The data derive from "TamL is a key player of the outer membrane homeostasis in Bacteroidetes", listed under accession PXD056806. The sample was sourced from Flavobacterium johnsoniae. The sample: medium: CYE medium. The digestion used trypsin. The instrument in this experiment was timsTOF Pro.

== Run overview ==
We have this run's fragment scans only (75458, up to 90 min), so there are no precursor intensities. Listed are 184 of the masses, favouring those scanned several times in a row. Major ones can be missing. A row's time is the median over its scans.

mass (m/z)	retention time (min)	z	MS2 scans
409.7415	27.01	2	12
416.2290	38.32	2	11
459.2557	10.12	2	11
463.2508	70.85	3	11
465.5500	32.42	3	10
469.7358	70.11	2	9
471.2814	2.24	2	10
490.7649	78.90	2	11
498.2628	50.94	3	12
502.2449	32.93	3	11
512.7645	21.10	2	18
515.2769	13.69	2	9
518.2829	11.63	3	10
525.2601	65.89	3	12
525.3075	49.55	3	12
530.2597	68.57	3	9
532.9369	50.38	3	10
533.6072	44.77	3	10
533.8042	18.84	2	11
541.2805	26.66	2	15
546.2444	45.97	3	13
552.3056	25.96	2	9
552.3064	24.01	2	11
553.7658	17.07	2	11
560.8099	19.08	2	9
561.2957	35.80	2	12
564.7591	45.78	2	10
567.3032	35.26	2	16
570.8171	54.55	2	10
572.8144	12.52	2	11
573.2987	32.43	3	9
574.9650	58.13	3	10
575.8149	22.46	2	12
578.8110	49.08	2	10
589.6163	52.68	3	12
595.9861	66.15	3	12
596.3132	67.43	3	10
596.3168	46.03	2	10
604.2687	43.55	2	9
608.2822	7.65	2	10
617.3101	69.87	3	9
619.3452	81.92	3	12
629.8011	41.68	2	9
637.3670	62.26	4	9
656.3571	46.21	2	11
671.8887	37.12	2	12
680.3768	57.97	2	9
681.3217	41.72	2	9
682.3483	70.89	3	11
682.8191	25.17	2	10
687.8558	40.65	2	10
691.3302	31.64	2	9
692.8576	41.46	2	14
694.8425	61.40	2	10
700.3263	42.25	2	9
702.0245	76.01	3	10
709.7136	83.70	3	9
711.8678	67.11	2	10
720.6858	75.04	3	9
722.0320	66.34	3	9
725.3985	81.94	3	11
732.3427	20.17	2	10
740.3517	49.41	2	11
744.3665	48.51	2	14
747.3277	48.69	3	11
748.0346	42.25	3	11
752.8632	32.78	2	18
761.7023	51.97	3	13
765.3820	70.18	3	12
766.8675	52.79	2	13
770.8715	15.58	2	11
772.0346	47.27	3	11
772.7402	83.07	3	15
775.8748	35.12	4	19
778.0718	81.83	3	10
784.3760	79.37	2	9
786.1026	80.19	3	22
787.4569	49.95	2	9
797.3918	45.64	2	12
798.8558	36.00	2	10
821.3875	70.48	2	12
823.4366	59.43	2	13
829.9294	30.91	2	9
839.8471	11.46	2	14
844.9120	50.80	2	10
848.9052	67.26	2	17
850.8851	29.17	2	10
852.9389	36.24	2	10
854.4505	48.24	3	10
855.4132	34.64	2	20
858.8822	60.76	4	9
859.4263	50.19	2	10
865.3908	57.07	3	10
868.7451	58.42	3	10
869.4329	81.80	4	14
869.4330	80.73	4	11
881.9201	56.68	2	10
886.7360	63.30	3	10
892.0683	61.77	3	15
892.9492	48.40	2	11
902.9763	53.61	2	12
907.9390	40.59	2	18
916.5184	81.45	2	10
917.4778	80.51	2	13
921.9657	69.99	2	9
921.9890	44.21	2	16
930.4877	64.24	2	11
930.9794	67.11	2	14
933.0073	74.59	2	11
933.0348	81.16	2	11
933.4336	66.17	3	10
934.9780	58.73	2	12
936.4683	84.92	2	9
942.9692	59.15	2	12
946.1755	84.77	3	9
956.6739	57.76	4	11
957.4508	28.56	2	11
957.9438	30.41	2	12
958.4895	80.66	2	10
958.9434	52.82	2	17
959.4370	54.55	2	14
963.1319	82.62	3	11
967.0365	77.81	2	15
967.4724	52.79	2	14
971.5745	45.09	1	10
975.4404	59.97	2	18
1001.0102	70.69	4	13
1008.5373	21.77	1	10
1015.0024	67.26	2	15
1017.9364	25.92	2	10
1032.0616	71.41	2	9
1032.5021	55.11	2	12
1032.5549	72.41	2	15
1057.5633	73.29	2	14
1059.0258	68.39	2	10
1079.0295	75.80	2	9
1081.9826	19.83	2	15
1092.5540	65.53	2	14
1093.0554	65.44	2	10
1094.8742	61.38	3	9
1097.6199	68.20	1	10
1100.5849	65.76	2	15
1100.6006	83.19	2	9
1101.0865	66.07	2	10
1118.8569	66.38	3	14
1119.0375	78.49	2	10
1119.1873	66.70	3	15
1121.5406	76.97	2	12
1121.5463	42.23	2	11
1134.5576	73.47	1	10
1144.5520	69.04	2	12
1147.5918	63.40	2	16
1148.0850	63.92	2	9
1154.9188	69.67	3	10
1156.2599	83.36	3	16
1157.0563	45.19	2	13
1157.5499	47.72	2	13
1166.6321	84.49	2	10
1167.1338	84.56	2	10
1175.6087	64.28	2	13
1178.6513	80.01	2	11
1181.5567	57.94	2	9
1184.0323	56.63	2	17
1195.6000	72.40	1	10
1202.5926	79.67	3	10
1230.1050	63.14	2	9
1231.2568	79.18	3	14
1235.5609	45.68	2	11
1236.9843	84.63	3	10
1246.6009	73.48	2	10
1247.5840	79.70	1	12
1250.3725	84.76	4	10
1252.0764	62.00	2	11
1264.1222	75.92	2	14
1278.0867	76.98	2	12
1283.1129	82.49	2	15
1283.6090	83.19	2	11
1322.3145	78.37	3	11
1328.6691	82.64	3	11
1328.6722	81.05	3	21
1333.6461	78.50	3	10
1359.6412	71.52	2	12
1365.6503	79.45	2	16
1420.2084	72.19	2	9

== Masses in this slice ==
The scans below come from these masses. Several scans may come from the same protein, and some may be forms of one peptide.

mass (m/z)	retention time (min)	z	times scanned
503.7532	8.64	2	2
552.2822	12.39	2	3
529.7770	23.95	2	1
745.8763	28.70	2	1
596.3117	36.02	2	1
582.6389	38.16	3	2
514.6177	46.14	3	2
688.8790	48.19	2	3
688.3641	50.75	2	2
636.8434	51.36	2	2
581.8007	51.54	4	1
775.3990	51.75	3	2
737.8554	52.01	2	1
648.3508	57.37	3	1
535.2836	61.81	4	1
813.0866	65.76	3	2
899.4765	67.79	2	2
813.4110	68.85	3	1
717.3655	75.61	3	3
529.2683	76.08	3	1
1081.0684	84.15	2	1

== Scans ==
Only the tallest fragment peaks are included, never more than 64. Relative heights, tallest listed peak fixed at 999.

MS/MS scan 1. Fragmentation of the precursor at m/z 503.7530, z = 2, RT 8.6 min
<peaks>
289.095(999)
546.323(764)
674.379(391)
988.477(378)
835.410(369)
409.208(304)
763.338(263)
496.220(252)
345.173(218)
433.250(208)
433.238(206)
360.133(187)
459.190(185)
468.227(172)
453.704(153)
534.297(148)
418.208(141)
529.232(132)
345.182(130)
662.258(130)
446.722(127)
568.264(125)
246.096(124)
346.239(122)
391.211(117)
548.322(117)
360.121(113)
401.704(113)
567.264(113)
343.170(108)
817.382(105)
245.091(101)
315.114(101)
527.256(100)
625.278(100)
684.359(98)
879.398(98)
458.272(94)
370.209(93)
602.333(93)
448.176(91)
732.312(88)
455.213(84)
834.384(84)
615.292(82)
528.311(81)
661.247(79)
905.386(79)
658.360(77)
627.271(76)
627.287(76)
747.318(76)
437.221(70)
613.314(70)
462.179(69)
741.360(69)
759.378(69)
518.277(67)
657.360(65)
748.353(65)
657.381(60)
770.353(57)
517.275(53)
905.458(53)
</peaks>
ID: TAC(cam)QLAQSK 98%
Annotation:
433.238 → y4
546.323 → y5 +L
674.379 → y6 +Q
905.458 → y8 +AC(cam)
345.173 → y3-NH3
528.311 → y5-H2O
657.360 → y6-NH3
817.382 → y7-NH3
315.114 → b3-H2O
627.287 → b6-H2O
360.133 → internal-AC(cam)Q

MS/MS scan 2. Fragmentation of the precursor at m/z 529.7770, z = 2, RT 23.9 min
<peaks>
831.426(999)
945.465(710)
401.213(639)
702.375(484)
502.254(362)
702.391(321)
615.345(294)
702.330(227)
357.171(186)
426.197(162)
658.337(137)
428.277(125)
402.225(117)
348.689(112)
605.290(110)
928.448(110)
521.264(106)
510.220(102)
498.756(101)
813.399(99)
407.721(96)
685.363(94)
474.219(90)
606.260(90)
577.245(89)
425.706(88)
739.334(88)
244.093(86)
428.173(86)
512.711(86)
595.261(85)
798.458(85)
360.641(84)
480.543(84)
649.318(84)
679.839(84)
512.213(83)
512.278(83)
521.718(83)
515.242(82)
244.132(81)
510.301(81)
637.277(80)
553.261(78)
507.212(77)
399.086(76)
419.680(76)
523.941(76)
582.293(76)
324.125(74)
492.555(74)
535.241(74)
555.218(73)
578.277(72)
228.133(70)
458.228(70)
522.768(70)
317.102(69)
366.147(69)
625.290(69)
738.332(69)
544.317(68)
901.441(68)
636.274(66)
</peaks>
ID: LNESLTPER 99%
Annotation:
401.213 → y3 +PER
502.254 → y4 +T
615.345 → y5 +L
702.375 → y6 +S
831.426 → y7 +E
945.465 → y8 +N
228.133 → b2 +LN
357.171 → b3 +E
658.337 → b6 +SLT
813.399 → y7-H2O
426.197 → b4-H2O
521.264 → precursor-NH3++
244.093 → internal-NE

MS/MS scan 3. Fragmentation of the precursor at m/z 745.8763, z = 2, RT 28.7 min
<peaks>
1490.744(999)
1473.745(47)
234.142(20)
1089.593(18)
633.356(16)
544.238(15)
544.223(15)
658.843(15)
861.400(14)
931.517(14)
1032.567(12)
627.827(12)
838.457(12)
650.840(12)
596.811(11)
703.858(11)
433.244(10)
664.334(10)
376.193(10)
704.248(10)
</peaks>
ID: DRDLGSTIAEAQSK 60% / something unlisted 40%
Annotation:
234.142 → y2 +SK
433.244 → y4 +AQ
1490.744 → precursor

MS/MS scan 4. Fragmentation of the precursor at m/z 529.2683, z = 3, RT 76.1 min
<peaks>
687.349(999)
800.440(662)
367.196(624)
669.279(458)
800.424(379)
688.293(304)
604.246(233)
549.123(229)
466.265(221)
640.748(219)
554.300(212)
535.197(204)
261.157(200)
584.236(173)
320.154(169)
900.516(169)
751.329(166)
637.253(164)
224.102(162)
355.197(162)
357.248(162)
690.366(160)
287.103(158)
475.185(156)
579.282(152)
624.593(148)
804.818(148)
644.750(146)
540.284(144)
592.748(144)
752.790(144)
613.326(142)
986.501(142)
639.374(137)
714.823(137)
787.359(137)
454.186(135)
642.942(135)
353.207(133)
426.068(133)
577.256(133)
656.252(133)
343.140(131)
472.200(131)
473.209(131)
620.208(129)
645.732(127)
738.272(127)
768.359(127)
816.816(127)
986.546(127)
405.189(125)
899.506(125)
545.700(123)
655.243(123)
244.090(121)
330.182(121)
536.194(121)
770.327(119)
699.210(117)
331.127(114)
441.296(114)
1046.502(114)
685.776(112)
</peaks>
ID: AGDIDQSVIFYMVK 99%
Annotation:
540.284 → y4
687.349 → y5 +F
800.440 → y6 +I
899.506 → y7 +V
986.546 → y8 +S
244.090 → b3 +AGD
472.200 → b5 +ID
1046.502 → b10
454.186 → b5-H2O
669.279 → b7-H2O
768.359 → b8-H2O

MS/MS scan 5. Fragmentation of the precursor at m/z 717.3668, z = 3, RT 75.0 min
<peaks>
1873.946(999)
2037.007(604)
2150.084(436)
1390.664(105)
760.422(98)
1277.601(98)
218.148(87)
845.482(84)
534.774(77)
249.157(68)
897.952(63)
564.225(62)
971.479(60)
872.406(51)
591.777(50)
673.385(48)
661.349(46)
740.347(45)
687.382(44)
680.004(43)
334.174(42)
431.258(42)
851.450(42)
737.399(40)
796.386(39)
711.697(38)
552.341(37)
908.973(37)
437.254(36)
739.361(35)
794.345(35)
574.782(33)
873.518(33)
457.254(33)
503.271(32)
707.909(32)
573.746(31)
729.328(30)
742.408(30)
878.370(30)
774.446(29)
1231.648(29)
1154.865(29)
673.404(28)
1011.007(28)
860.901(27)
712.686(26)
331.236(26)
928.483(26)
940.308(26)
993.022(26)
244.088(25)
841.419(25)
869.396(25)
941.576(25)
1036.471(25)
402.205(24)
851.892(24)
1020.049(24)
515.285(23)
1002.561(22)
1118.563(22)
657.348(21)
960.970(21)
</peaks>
ID: IYGDDLDKLDELSNEVLAK 99%
Annotation:
218.148 → y2 +AK
331.236 → y3 +L
673.385 → y6 +NEV
760.422 → y7 +S
873.518 → y8 +L
437.254 → y8++
1002.561 → y9 +E
737.399 → y13++
851.450 → y15++ +DL
908.973 → y16++ +D
1873.946 → y17 +G
2037.007 → y18 +Y
334.174 → b3 +IYG
564.225 → b5 +DD
574.782 → b10++
1277.601 → b11 +E
1390.664 → b12 +L
739.361 → b13++ +S
796.386 → b14++ +N
860.901 → b15++ +E
742.408 → y7-H2O
928.483 → y17-H2O++
851.892 → b15-H2O++
249.157 → a2
711.697 → precursor-NH3+++
2150.084 → precursor

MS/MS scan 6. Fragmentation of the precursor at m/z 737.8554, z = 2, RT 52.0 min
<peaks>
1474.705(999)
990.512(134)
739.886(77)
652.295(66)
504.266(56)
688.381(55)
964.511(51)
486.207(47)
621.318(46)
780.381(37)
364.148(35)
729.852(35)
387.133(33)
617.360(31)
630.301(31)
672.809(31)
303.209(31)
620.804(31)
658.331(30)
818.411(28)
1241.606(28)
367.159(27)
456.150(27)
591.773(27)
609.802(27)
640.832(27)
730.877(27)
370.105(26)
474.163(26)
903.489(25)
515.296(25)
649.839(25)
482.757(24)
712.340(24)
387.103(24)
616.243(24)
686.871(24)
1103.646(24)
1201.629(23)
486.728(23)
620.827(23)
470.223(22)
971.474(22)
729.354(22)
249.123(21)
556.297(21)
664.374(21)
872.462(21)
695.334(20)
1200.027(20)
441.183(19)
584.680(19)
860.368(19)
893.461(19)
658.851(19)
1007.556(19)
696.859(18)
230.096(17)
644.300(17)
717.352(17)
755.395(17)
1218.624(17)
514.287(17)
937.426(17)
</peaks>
ID: AYEFALKDENFK 90%
Annotation:
652.295 → y5
780.381 → y6 +K
893.461 → y7 +L
964.511 → y8 +A
482.757 → y8++
556.297 → y9++ +F
620.804 → y10++ +E
364.148 → b3 +AYE
695.334 → b6 +FAL
729.354 → precursor-NH3++
1474.705 → precursor
729.852 → precursor-NH3++ iso1

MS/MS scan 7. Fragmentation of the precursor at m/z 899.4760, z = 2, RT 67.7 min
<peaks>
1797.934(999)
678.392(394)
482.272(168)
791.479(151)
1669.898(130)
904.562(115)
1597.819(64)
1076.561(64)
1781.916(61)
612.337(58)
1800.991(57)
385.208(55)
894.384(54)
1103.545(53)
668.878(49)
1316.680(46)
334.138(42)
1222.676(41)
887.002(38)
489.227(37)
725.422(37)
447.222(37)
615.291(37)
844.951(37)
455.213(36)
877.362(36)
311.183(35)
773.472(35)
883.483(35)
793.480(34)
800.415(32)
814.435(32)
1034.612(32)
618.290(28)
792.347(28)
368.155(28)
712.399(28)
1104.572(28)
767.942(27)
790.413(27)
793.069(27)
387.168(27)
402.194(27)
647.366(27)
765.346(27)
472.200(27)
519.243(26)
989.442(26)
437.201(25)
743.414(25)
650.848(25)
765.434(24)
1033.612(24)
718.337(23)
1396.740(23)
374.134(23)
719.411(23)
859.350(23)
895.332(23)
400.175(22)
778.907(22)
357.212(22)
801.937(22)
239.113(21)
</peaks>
ID: TVSNSFEEILPVPTHK 99%
Annotation:
482.272 → y4
678.392 → y6 +PV
791.479 → y7 +L
904.562 → y8 +I
1033.612 → y9 +E
1396.740 → y12 +SFE
1597.819 → y14 +SN
402.194 → b4
489.227 → b5 +S
765.346 → b7 +FE
894.384 → b8 +E
1316.680 → b12
773.472 → y7-H2O
790.413 → y14-H2O++
472.200 → b5-NH3
618.290 → b6-H2O
877.362 → b8-NH3
989.442 → b9-H2O
1103.545 → b10-NH3
1797.934 → precursor
519.243 → internal-FEEI

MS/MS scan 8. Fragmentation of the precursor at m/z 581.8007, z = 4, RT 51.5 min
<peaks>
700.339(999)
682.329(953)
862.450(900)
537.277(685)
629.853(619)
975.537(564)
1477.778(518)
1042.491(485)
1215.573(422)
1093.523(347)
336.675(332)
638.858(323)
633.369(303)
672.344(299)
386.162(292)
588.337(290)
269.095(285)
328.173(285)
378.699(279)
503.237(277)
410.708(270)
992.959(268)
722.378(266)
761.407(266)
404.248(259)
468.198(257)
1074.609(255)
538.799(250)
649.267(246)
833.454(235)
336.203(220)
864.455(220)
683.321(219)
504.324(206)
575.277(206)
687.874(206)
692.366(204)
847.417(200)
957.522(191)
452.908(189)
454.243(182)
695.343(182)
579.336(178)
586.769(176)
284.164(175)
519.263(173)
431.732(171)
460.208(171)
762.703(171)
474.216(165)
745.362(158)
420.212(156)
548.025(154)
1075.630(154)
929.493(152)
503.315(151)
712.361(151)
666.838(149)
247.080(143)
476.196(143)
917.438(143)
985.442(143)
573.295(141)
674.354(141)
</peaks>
ID: VVHGGSYFSNTTVITEEVKEK 99%
Annotation:
404.248 → y3 +KEK
503.315 → y4 +V
761.407 → y6 +EE
862.450 → y7 +T
431.732 → y7++
975.537 → y8 +I
1074.609 → y9 +V
588.337 → y10++ +T
638.858 → y11++ +T
1477.778 → y13 +SN
336.203 → b3 +VVH
537.277 → b6 +GGS
700.339 → b7 +Y
847.417 → b8 +F
575.277 → b11++ +SNT
957.522 → y8-H2O
579.336 → y10-H2O++
629.853 → y11-H2O++
519.263 → b6-H2O
682.329 → b7-H2O
672.344 → a7

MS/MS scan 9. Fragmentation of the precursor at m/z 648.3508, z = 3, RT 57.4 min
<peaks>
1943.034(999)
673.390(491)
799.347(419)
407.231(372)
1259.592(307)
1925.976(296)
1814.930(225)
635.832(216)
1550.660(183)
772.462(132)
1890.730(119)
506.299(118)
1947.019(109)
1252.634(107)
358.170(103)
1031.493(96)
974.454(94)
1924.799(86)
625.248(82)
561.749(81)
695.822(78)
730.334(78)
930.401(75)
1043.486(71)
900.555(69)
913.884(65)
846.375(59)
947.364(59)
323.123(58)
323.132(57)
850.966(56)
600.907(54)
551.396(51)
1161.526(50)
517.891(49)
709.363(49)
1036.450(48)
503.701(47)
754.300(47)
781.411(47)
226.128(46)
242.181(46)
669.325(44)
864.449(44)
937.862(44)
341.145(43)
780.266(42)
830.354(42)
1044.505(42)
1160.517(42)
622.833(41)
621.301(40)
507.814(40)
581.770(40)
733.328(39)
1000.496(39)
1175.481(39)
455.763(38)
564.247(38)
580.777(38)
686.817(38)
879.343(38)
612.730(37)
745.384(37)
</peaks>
ID: KDEEDLAELKVPTISGAK 90%
Annotation:
673.390 → y7
772.462 → y8 +V
900.555 → y9 +K
1814.930 → y17
730.334 → b6
930.401 → b8 +AE
1043.486 → b9 +L
635.832 → b11++ +KV
1252.634 → b11-H2O
1943.034 → precursor
Another precursor seems to contribute: VVNDKPDFEC(cam)MVEGHTDDVPYK, charge 4, m/z 649.29; its peaks: y3 407.231, y4 506.299, b9 1044.505, y11 1259.592, y13 1550.660

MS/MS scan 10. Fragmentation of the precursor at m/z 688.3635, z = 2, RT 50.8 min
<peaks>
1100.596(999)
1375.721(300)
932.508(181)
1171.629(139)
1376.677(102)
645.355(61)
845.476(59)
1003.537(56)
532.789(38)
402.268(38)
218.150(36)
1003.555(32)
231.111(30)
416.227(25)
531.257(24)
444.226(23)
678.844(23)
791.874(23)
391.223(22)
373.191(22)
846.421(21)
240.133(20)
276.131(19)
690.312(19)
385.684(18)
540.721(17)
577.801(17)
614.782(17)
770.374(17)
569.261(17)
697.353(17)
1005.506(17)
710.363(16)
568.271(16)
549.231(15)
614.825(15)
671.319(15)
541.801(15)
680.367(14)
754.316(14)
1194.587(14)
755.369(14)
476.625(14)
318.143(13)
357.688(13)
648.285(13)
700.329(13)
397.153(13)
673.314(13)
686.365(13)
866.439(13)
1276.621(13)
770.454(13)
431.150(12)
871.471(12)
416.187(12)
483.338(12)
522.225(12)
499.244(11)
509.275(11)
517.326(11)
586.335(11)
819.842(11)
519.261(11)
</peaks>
ID: FGAPASSINEAIAK 99%
Annotation:
218.150 → y2 +AK
402.268 → y4 +AI
645.355 → y6 +NE
845.476 → y8 +SI
932.508 → y9 +S
1003.537 → y10 +A
1100.596 → y11 +P
1171.629 → y12 +A
614.825 → y13++ +G
276.131 → b3 +FGA
373.191 → b4 +P
444.226 → b5 +A
531.257 → b6 +S
541.801 → y11-H2O++
577.801 → y12-NH3++
416.227 → a5
1375.721 → precursor
240.133 → internal-APA

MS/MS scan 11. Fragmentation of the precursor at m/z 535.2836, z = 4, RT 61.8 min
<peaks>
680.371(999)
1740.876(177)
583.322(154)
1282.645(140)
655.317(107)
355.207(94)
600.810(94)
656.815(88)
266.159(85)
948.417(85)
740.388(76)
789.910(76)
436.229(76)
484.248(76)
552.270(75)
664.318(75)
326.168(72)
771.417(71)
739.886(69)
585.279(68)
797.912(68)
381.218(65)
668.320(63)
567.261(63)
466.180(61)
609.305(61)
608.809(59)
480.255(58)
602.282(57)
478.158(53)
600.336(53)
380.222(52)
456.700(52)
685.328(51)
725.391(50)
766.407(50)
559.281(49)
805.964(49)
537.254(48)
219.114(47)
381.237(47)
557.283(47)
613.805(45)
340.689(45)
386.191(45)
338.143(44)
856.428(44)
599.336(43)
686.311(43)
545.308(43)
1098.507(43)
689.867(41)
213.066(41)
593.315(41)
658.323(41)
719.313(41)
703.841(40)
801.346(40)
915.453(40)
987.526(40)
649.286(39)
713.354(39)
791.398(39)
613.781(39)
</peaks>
ID: QVAVFDTAFHQTIPVEAHK 90%
Annotation:
355.207 → y3 +AHK
484.248 → y4 +E
583.322 → y5 +V
680.371 → y6 +P
340.689 → y6++
436.229 → y11+++
739.886 → y13++ +TA
1740.876 → y15 +FD
545.308 → b5
266.159 → y2-H2O
380.222 → b4-H2O
381.218 → b4-NH3
613.805 → b11-H2O++
664.318 → b12-H2O++
219.114 → internal-AF
326.168 → internal-PVE
338.143 → internal-EAH
480.255 → internal-HQTI
740.388 → y13++ iso1

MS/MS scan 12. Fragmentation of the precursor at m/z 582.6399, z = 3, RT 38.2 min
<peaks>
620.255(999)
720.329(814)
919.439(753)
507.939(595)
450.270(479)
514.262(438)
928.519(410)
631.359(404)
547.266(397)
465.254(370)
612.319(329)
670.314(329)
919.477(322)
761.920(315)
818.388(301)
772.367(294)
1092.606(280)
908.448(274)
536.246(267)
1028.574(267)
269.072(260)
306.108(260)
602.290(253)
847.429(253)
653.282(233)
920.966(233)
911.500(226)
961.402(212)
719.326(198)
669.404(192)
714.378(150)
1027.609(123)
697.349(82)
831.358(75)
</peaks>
ID: TKNEQLITVVGC(cam)GGNR 90%
Annotation:
620.255 → y6
719.326 → y7 +V
818.388 → y8 +V
919.439 → y9 +T
714.378 → b6
928.519 → b8 +IT
697.349 → b6-NH3

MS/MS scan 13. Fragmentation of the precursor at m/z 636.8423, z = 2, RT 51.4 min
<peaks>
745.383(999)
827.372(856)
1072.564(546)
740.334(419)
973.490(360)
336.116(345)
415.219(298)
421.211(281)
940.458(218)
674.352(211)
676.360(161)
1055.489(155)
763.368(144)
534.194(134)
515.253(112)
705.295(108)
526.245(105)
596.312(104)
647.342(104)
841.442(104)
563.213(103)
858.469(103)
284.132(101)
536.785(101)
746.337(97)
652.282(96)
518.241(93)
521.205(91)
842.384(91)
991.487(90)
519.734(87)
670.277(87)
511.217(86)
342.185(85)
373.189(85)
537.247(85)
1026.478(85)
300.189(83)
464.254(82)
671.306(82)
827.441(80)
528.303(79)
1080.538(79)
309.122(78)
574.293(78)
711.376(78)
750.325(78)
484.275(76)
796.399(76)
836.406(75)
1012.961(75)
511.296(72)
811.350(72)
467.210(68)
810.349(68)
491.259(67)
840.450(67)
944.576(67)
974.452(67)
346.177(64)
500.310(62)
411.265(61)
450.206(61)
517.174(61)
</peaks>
ID: SIVDLAEQNGVK 90%
Annotation:
674.352 → y6
745.383 → y7 +A
858.469 → y8 +L
973.490 → y9 +D
1072.564 → y10 +V
536.785 → y10++
300.189 → b3 +SIV
415.219 → b4 +D
528.303 → b5 +L
840.450 → y8-H2O
841.442 → y8-NH3
500.310 → a5

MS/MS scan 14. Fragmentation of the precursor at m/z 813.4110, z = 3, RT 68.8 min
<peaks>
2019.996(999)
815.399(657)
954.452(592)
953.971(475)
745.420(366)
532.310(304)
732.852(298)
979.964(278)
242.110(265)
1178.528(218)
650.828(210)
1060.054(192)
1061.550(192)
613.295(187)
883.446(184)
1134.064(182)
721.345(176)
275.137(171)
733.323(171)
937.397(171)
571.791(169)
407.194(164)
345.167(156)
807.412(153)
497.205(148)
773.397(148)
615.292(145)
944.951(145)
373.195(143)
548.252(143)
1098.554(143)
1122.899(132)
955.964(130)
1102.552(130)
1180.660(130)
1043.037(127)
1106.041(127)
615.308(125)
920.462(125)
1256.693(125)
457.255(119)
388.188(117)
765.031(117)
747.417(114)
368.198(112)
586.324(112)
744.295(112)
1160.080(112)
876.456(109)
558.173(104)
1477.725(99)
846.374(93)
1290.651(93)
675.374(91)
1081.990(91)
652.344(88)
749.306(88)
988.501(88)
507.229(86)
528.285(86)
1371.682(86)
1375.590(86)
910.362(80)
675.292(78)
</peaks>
ID: TAFVLSNIDDKN(deam)GSVMLQNTAAK 70% / something unlisted 30%
Annotation:
745.420 → y7
876.456 → y8 +M
1477.725 → y14
953.971 → y18++
2019.996 → y19 +L
1060.054 → y20++ +V
532.310 → b5
615.308 → y6-NH3
1102.552 → y11-NH3
944.951 → y18-H2O++
1160.080 → y22-H2O++
807.412 → precursor-H2O+++

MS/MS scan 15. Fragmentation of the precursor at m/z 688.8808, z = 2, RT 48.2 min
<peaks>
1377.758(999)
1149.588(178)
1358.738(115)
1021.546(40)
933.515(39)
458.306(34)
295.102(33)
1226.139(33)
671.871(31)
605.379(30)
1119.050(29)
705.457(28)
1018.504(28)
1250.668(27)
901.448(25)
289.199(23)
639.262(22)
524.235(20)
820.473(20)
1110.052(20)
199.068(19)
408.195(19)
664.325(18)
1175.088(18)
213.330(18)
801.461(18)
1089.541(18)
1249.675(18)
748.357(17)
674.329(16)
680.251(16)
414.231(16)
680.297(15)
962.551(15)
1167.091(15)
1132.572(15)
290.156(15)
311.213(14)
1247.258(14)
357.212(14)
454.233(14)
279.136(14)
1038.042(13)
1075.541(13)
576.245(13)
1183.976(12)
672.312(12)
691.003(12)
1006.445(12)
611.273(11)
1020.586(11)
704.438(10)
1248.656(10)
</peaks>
ID: KVESNDVFVAIR 99%
Annotation:
458.306 → y4
605.379 → y5 +F
704.438 → y6 +V
933.515 → y8 +ND
1149.588 → y10 +ES
1248.656 → y11 +V
357.212 → b3 +KVE
1018.504 → b9
1089.541 → b10 +A
801.461 → y7-H2O
1132.572 → y10-NH3
901.448 → b8-H2O

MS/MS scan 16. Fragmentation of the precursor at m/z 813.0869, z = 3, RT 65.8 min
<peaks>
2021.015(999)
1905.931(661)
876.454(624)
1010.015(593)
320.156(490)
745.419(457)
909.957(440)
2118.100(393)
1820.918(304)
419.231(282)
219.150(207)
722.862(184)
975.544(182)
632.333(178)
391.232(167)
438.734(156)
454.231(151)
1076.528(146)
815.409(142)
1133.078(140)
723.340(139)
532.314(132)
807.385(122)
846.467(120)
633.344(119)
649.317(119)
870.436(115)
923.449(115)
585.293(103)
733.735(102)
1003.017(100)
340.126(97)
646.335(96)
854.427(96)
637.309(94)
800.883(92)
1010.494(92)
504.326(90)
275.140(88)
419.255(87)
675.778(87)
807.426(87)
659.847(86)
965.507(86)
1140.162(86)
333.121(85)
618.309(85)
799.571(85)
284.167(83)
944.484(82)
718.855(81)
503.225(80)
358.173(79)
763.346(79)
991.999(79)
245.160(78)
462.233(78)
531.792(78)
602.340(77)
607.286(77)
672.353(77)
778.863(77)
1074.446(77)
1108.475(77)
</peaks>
ID: TAFVLSNIDDKNGSVMLQNTAAK 99%
Annotation:
632.333 → y6
745.419 → y7 +L
876.454 → y8 +M
438.734 → y8++
975.544 → y9 +V
531.792 → y10++ +S
909.957 → y17++
1905.931 → y18 +S
1010.015 → y19++ +L
2118.100 → y20 +V
1133.078 → y21++ +F
320.156 → b3 +TAF
419.231 → b4 +V
532.314 → b5 +L
846.467 → b8 +SNI
1076.528 → b10 +DD
659.847 → b12++ +KN
672.353 → y13-H2O++
944.484 → b9-NH3
722.862 → b14-H2O++
723.340 → b14-NH3++
391.232 → a4
358.173 → internal-DKN

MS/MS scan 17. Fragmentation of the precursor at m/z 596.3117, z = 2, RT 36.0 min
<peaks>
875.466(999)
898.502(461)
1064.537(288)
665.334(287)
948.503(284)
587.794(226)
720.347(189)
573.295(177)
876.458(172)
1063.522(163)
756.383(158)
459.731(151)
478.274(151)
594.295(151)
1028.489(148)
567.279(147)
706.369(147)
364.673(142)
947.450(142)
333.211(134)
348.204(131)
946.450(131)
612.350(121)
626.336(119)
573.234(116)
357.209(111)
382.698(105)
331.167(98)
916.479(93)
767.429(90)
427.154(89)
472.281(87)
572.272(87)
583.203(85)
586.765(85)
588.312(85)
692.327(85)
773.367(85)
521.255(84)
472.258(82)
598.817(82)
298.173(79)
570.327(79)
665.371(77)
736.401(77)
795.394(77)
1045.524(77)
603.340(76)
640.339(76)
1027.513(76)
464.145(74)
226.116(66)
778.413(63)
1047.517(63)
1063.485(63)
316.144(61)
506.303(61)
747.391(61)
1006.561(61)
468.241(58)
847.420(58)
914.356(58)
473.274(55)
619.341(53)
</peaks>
ID: KDLESFPEVK 90%
Annotation:
472.281 → y4
619.341 → y5 +F
706.369 → y6 +S
948.503 → y8 +LE
1063.522 → y9 +D
357.209 → b3 +KDL
573.295 → b5 +ES
720.347 → b6 +F
946.450 → b8 +PE
1045.524 → b9 +V
226.116 → b2-H2O
468.241 → b4-H2O
1027.513 → b9-H2O
1028.489 → b9-NH3
587.794 → precursor-NH3++
947.450 → b8 iso1

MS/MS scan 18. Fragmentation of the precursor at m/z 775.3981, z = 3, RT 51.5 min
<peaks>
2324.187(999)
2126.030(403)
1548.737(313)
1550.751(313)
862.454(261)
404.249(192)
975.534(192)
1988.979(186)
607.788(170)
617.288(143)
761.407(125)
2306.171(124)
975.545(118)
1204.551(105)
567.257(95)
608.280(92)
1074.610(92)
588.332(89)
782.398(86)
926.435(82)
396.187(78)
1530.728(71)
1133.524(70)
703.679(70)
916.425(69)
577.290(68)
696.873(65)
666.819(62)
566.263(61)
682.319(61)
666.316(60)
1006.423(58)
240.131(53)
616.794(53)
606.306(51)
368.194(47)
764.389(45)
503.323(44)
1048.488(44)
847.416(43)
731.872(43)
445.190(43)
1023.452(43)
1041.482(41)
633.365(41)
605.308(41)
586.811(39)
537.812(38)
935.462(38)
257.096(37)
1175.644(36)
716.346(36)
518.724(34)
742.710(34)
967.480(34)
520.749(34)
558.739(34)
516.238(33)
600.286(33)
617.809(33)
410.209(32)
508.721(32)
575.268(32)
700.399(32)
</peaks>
The same neutral mass as scan 8, at another charge and at about the same time. Recurring here: scan 8's b11++, y3, y4, y6, y7, y8, y9 and y10++.
ID: VVHGGSYFSNTTVITEEVKEK 99%
Annotation:
404.249 → y3 +KEK
503.323 → y4 +V
761.407 → y6 +EE
862.454 → y7 +T
975.534 → y8 +I
1074.610 → y9 +V
537.812 → y9++
1175.644 → y10 +T
588.332 → y10++
1988.979 → y18
2126.030 → y19 +H
847.416 → b8
1048.488 → b10 +SN
575.268 → b11++ +T
731.872 → b14++ +TVI
782.398 → b15++ +T
682.319 → b7-H2O
916.425 → b9-H2O
516.238 → b10-NH3++
566.263 → b11-H2O++
616.794 → b12-H2O++
617.288 → b12-NH3++
666.316 → b13-H2O++
666.819 → b13-NH3++
2324.187 → precursor

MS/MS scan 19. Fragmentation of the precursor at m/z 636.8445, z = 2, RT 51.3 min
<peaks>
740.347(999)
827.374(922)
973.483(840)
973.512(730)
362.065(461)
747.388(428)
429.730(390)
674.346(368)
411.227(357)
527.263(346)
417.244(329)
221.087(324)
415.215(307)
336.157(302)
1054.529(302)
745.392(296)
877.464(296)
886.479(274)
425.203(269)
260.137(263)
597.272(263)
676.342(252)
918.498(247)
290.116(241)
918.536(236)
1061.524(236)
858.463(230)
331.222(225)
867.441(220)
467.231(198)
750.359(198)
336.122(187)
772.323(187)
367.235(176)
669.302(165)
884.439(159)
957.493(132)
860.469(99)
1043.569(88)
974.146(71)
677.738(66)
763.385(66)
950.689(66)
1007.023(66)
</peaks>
The same precursor as scan 13 and at about the same time. The peaks in common include that scan's b4, y6, y7, y8 and y9.
ID: SIVDLAEQNGVK 90%
Annotation:
417.244 → y4
674.346 → y6 +EQ
745.392 → y7 +A
858.463 → y8 +L
429.730 → y8++
973.483 → y9 +D
415.215 → b4
1054.529 → y10-H2O

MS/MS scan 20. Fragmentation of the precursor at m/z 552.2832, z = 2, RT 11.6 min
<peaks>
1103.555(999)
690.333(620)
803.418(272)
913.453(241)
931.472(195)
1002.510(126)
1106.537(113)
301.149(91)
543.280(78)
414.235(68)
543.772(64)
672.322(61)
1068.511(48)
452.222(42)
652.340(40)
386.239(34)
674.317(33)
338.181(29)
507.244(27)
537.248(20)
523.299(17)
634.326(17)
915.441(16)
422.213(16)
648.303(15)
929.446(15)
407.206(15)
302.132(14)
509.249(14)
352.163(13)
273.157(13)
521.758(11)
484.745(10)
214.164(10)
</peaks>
ID: unassigned

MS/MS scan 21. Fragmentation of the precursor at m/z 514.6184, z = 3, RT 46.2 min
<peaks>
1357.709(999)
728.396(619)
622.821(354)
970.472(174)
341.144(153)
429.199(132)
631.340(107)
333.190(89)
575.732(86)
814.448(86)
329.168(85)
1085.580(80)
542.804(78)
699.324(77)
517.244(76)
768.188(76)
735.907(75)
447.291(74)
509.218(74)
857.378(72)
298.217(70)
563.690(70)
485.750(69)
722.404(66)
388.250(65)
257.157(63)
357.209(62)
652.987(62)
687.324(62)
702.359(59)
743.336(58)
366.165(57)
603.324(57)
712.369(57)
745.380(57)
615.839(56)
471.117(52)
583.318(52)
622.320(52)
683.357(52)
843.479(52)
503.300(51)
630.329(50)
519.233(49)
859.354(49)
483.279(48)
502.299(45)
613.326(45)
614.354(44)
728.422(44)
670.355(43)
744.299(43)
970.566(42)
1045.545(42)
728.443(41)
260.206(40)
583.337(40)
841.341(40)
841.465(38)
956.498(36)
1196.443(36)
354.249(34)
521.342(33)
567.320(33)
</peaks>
ID: AIIC(cam)DKLPENIQK 99%
Annotation:
388.250 → y3 +IQK
502.299 → y4 +N
631.340 → y5 +E
728.396 → y6 +P
841.465 → y7 +L
542.804 → y9++ +DK
622.821 → y10++ +C(cam)
1357.709 → y11 +I
735.907 → y12++ +I
298.217 → b3 +AII
814.448 → b7
613.326 → y5-H2O
670.355 → y11-H2O++
683.357 → b6-H2O
341.144 → internal-PEN
517.244 → internal-IC(cam)DK

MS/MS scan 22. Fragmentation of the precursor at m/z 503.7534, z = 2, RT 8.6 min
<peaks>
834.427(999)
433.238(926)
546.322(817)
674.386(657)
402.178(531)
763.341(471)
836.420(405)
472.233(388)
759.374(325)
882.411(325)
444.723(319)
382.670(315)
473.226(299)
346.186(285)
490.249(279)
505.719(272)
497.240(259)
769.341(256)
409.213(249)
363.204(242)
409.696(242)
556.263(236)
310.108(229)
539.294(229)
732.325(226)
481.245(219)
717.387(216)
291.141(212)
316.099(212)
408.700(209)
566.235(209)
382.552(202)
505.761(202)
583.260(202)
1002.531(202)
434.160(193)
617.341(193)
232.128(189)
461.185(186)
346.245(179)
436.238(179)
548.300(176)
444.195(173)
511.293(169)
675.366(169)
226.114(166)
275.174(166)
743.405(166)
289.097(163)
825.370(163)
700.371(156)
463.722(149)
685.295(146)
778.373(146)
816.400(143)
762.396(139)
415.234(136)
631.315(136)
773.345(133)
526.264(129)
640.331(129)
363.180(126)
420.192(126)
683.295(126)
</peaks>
The same precursor as scan 1 and at about the same time. The peaks in common include that scan's y4, y5 and y6.
ID: TAC(cam)QLAQSK 99%
Annotation:
433.238 → y4
546.322 → y5 +L
674.386 → y6 +Q
834.427 → y7 +C(cam)
461.185 → b4
415.234 → y4-H2O
816.400 → y7-H2O
408.700 → y7-H2O++
444.723 → y8-NH3++
556.263 → b5-H2O

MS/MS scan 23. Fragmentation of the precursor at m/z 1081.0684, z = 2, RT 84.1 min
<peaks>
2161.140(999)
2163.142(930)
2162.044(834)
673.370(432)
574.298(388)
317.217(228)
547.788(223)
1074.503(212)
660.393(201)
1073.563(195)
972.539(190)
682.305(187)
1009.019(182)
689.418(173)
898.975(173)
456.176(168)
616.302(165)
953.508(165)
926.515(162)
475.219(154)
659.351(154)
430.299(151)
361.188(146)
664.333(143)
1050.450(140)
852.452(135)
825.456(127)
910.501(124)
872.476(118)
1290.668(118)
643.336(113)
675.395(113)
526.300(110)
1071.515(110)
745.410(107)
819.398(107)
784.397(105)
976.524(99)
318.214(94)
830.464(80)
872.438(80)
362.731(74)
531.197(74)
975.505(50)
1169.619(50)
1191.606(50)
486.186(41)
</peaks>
ID: AAAVNFVQAVSQEWETLGIK 90%
Annotation:
317.217 → y3 +GIK
430.299 → y4 +L
660.393 → y6 +ET
975.505 → y8 +EW
574.298 → b6
673.370 → b7 +V
872.476 → b9 +QA
784.397 → b8-NH3
953.508 → b10-H2O
361.188 → internal-VNF

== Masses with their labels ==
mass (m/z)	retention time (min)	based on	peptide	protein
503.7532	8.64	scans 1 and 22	TAC(cam)QLAQSK	murE
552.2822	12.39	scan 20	unknown	-
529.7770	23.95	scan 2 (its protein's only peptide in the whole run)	LNESLTPER	Rod shape-determining protein MreD (A0A1M5GN24) (rests on one peptide)
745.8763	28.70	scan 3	DRDLGSTIAEAQSK (uncertain)	Cobalt-zinc-cadmium resistance protein CzcA (A0A1M5VXK3), if the peptide is right
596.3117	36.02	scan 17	KDLESFPEVK	Cobalt-zinc-cadmium resistance protein CzcA (A0A1M5VXK3)
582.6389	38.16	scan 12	TKNEQLITVVGC(cam)GGNR	murE
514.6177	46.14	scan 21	AIIC(cam)DKLPENIQK	murE
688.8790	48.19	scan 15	KVESNDVFVAIR	murE
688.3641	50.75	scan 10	FGAPASSINEAIAK	DUF4199 domain-containing protein (A0A1M5KIG0)
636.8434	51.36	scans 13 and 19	SIVDLAEQNGVK	4-diphosphocytidyl-2C-methyl-D-erythritol synthase (A5FHP6)
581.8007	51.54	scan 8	VVHGGSYFSNTTVITEEVKEK	ackA
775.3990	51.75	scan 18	VVHGGSYFSNTTVITEEVKEK	ackA
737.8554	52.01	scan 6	AYEFALKDENFK	4-diphosphocytidyl-2C-methyl-D-erythritol synthase (A5FHP6)
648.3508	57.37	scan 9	KDEEDLAELKVPTISGAK	Cobalt-zinc-cadmium resistance protein CzcA (A0A1M5VXK3)
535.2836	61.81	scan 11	QVAVFDTAFHQTIPVEAHK	ackA
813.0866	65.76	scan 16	TAFVLSNIDDKNGSVMLQNTAAK	murE
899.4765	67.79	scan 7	TVSNSFEEILPVPTHK	ackA
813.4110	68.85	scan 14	TAFVLSNIDDKN(deam)GSVMLQNTAAK (uncertain)	murE, if the peptide is right
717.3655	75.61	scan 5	IYGDDLDKLDELSNEVLAK	Cobalt-zinc-cadmium resistance protein CzcA (A0A1M5VXK3)
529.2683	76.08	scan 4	AGDIDQSVIFYMVK	ackA
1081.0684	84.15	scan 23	AAAVNFVQAVSQEWETLGIK	4-diphosphocytidyl-2C-methyl-D-erythritol synthase (A5FHP6)

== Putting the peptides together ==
- Scans 1, 12, 15, 16, 21 and 22: 5 peptides of UDP-N-acetylmuramoyl-L-alanyl-D-glutamate--2,6-diaminopimelate ligase (murE, A5FIX9). These scans cover residues 33-44, 64-76, 231-253, 364-379 and 441-449 of its 487 residues. Scan 14 may belong here too.
- Scans 4, 7, 8, 11 and 18: 4 peptides of Acetate kinase (ackA, A5FE24). These scans cover residues 45-60, 91-111, 142-160 and 238-251 of its 394 residues.
- Scans 5, 9 and 17: 3 peptides of Cobalt-zinc-cadmium resistance protein CzcA (SAMN05444388_1218, A0A1M5VXK3). These scans cover residues 590-599, 682-700 and 775-792 of its 1032 residues. Scan 3 may belong here too.
- Scans 6, 13, 19 and 23: 3 peptides of 4-diphosphocytidyl-2C-methyl-D-erythritol synthase (Fjoh_2239, A5FHP6). These scans cover residues 173-184, 260-271 and 379-398 of its 451 residues.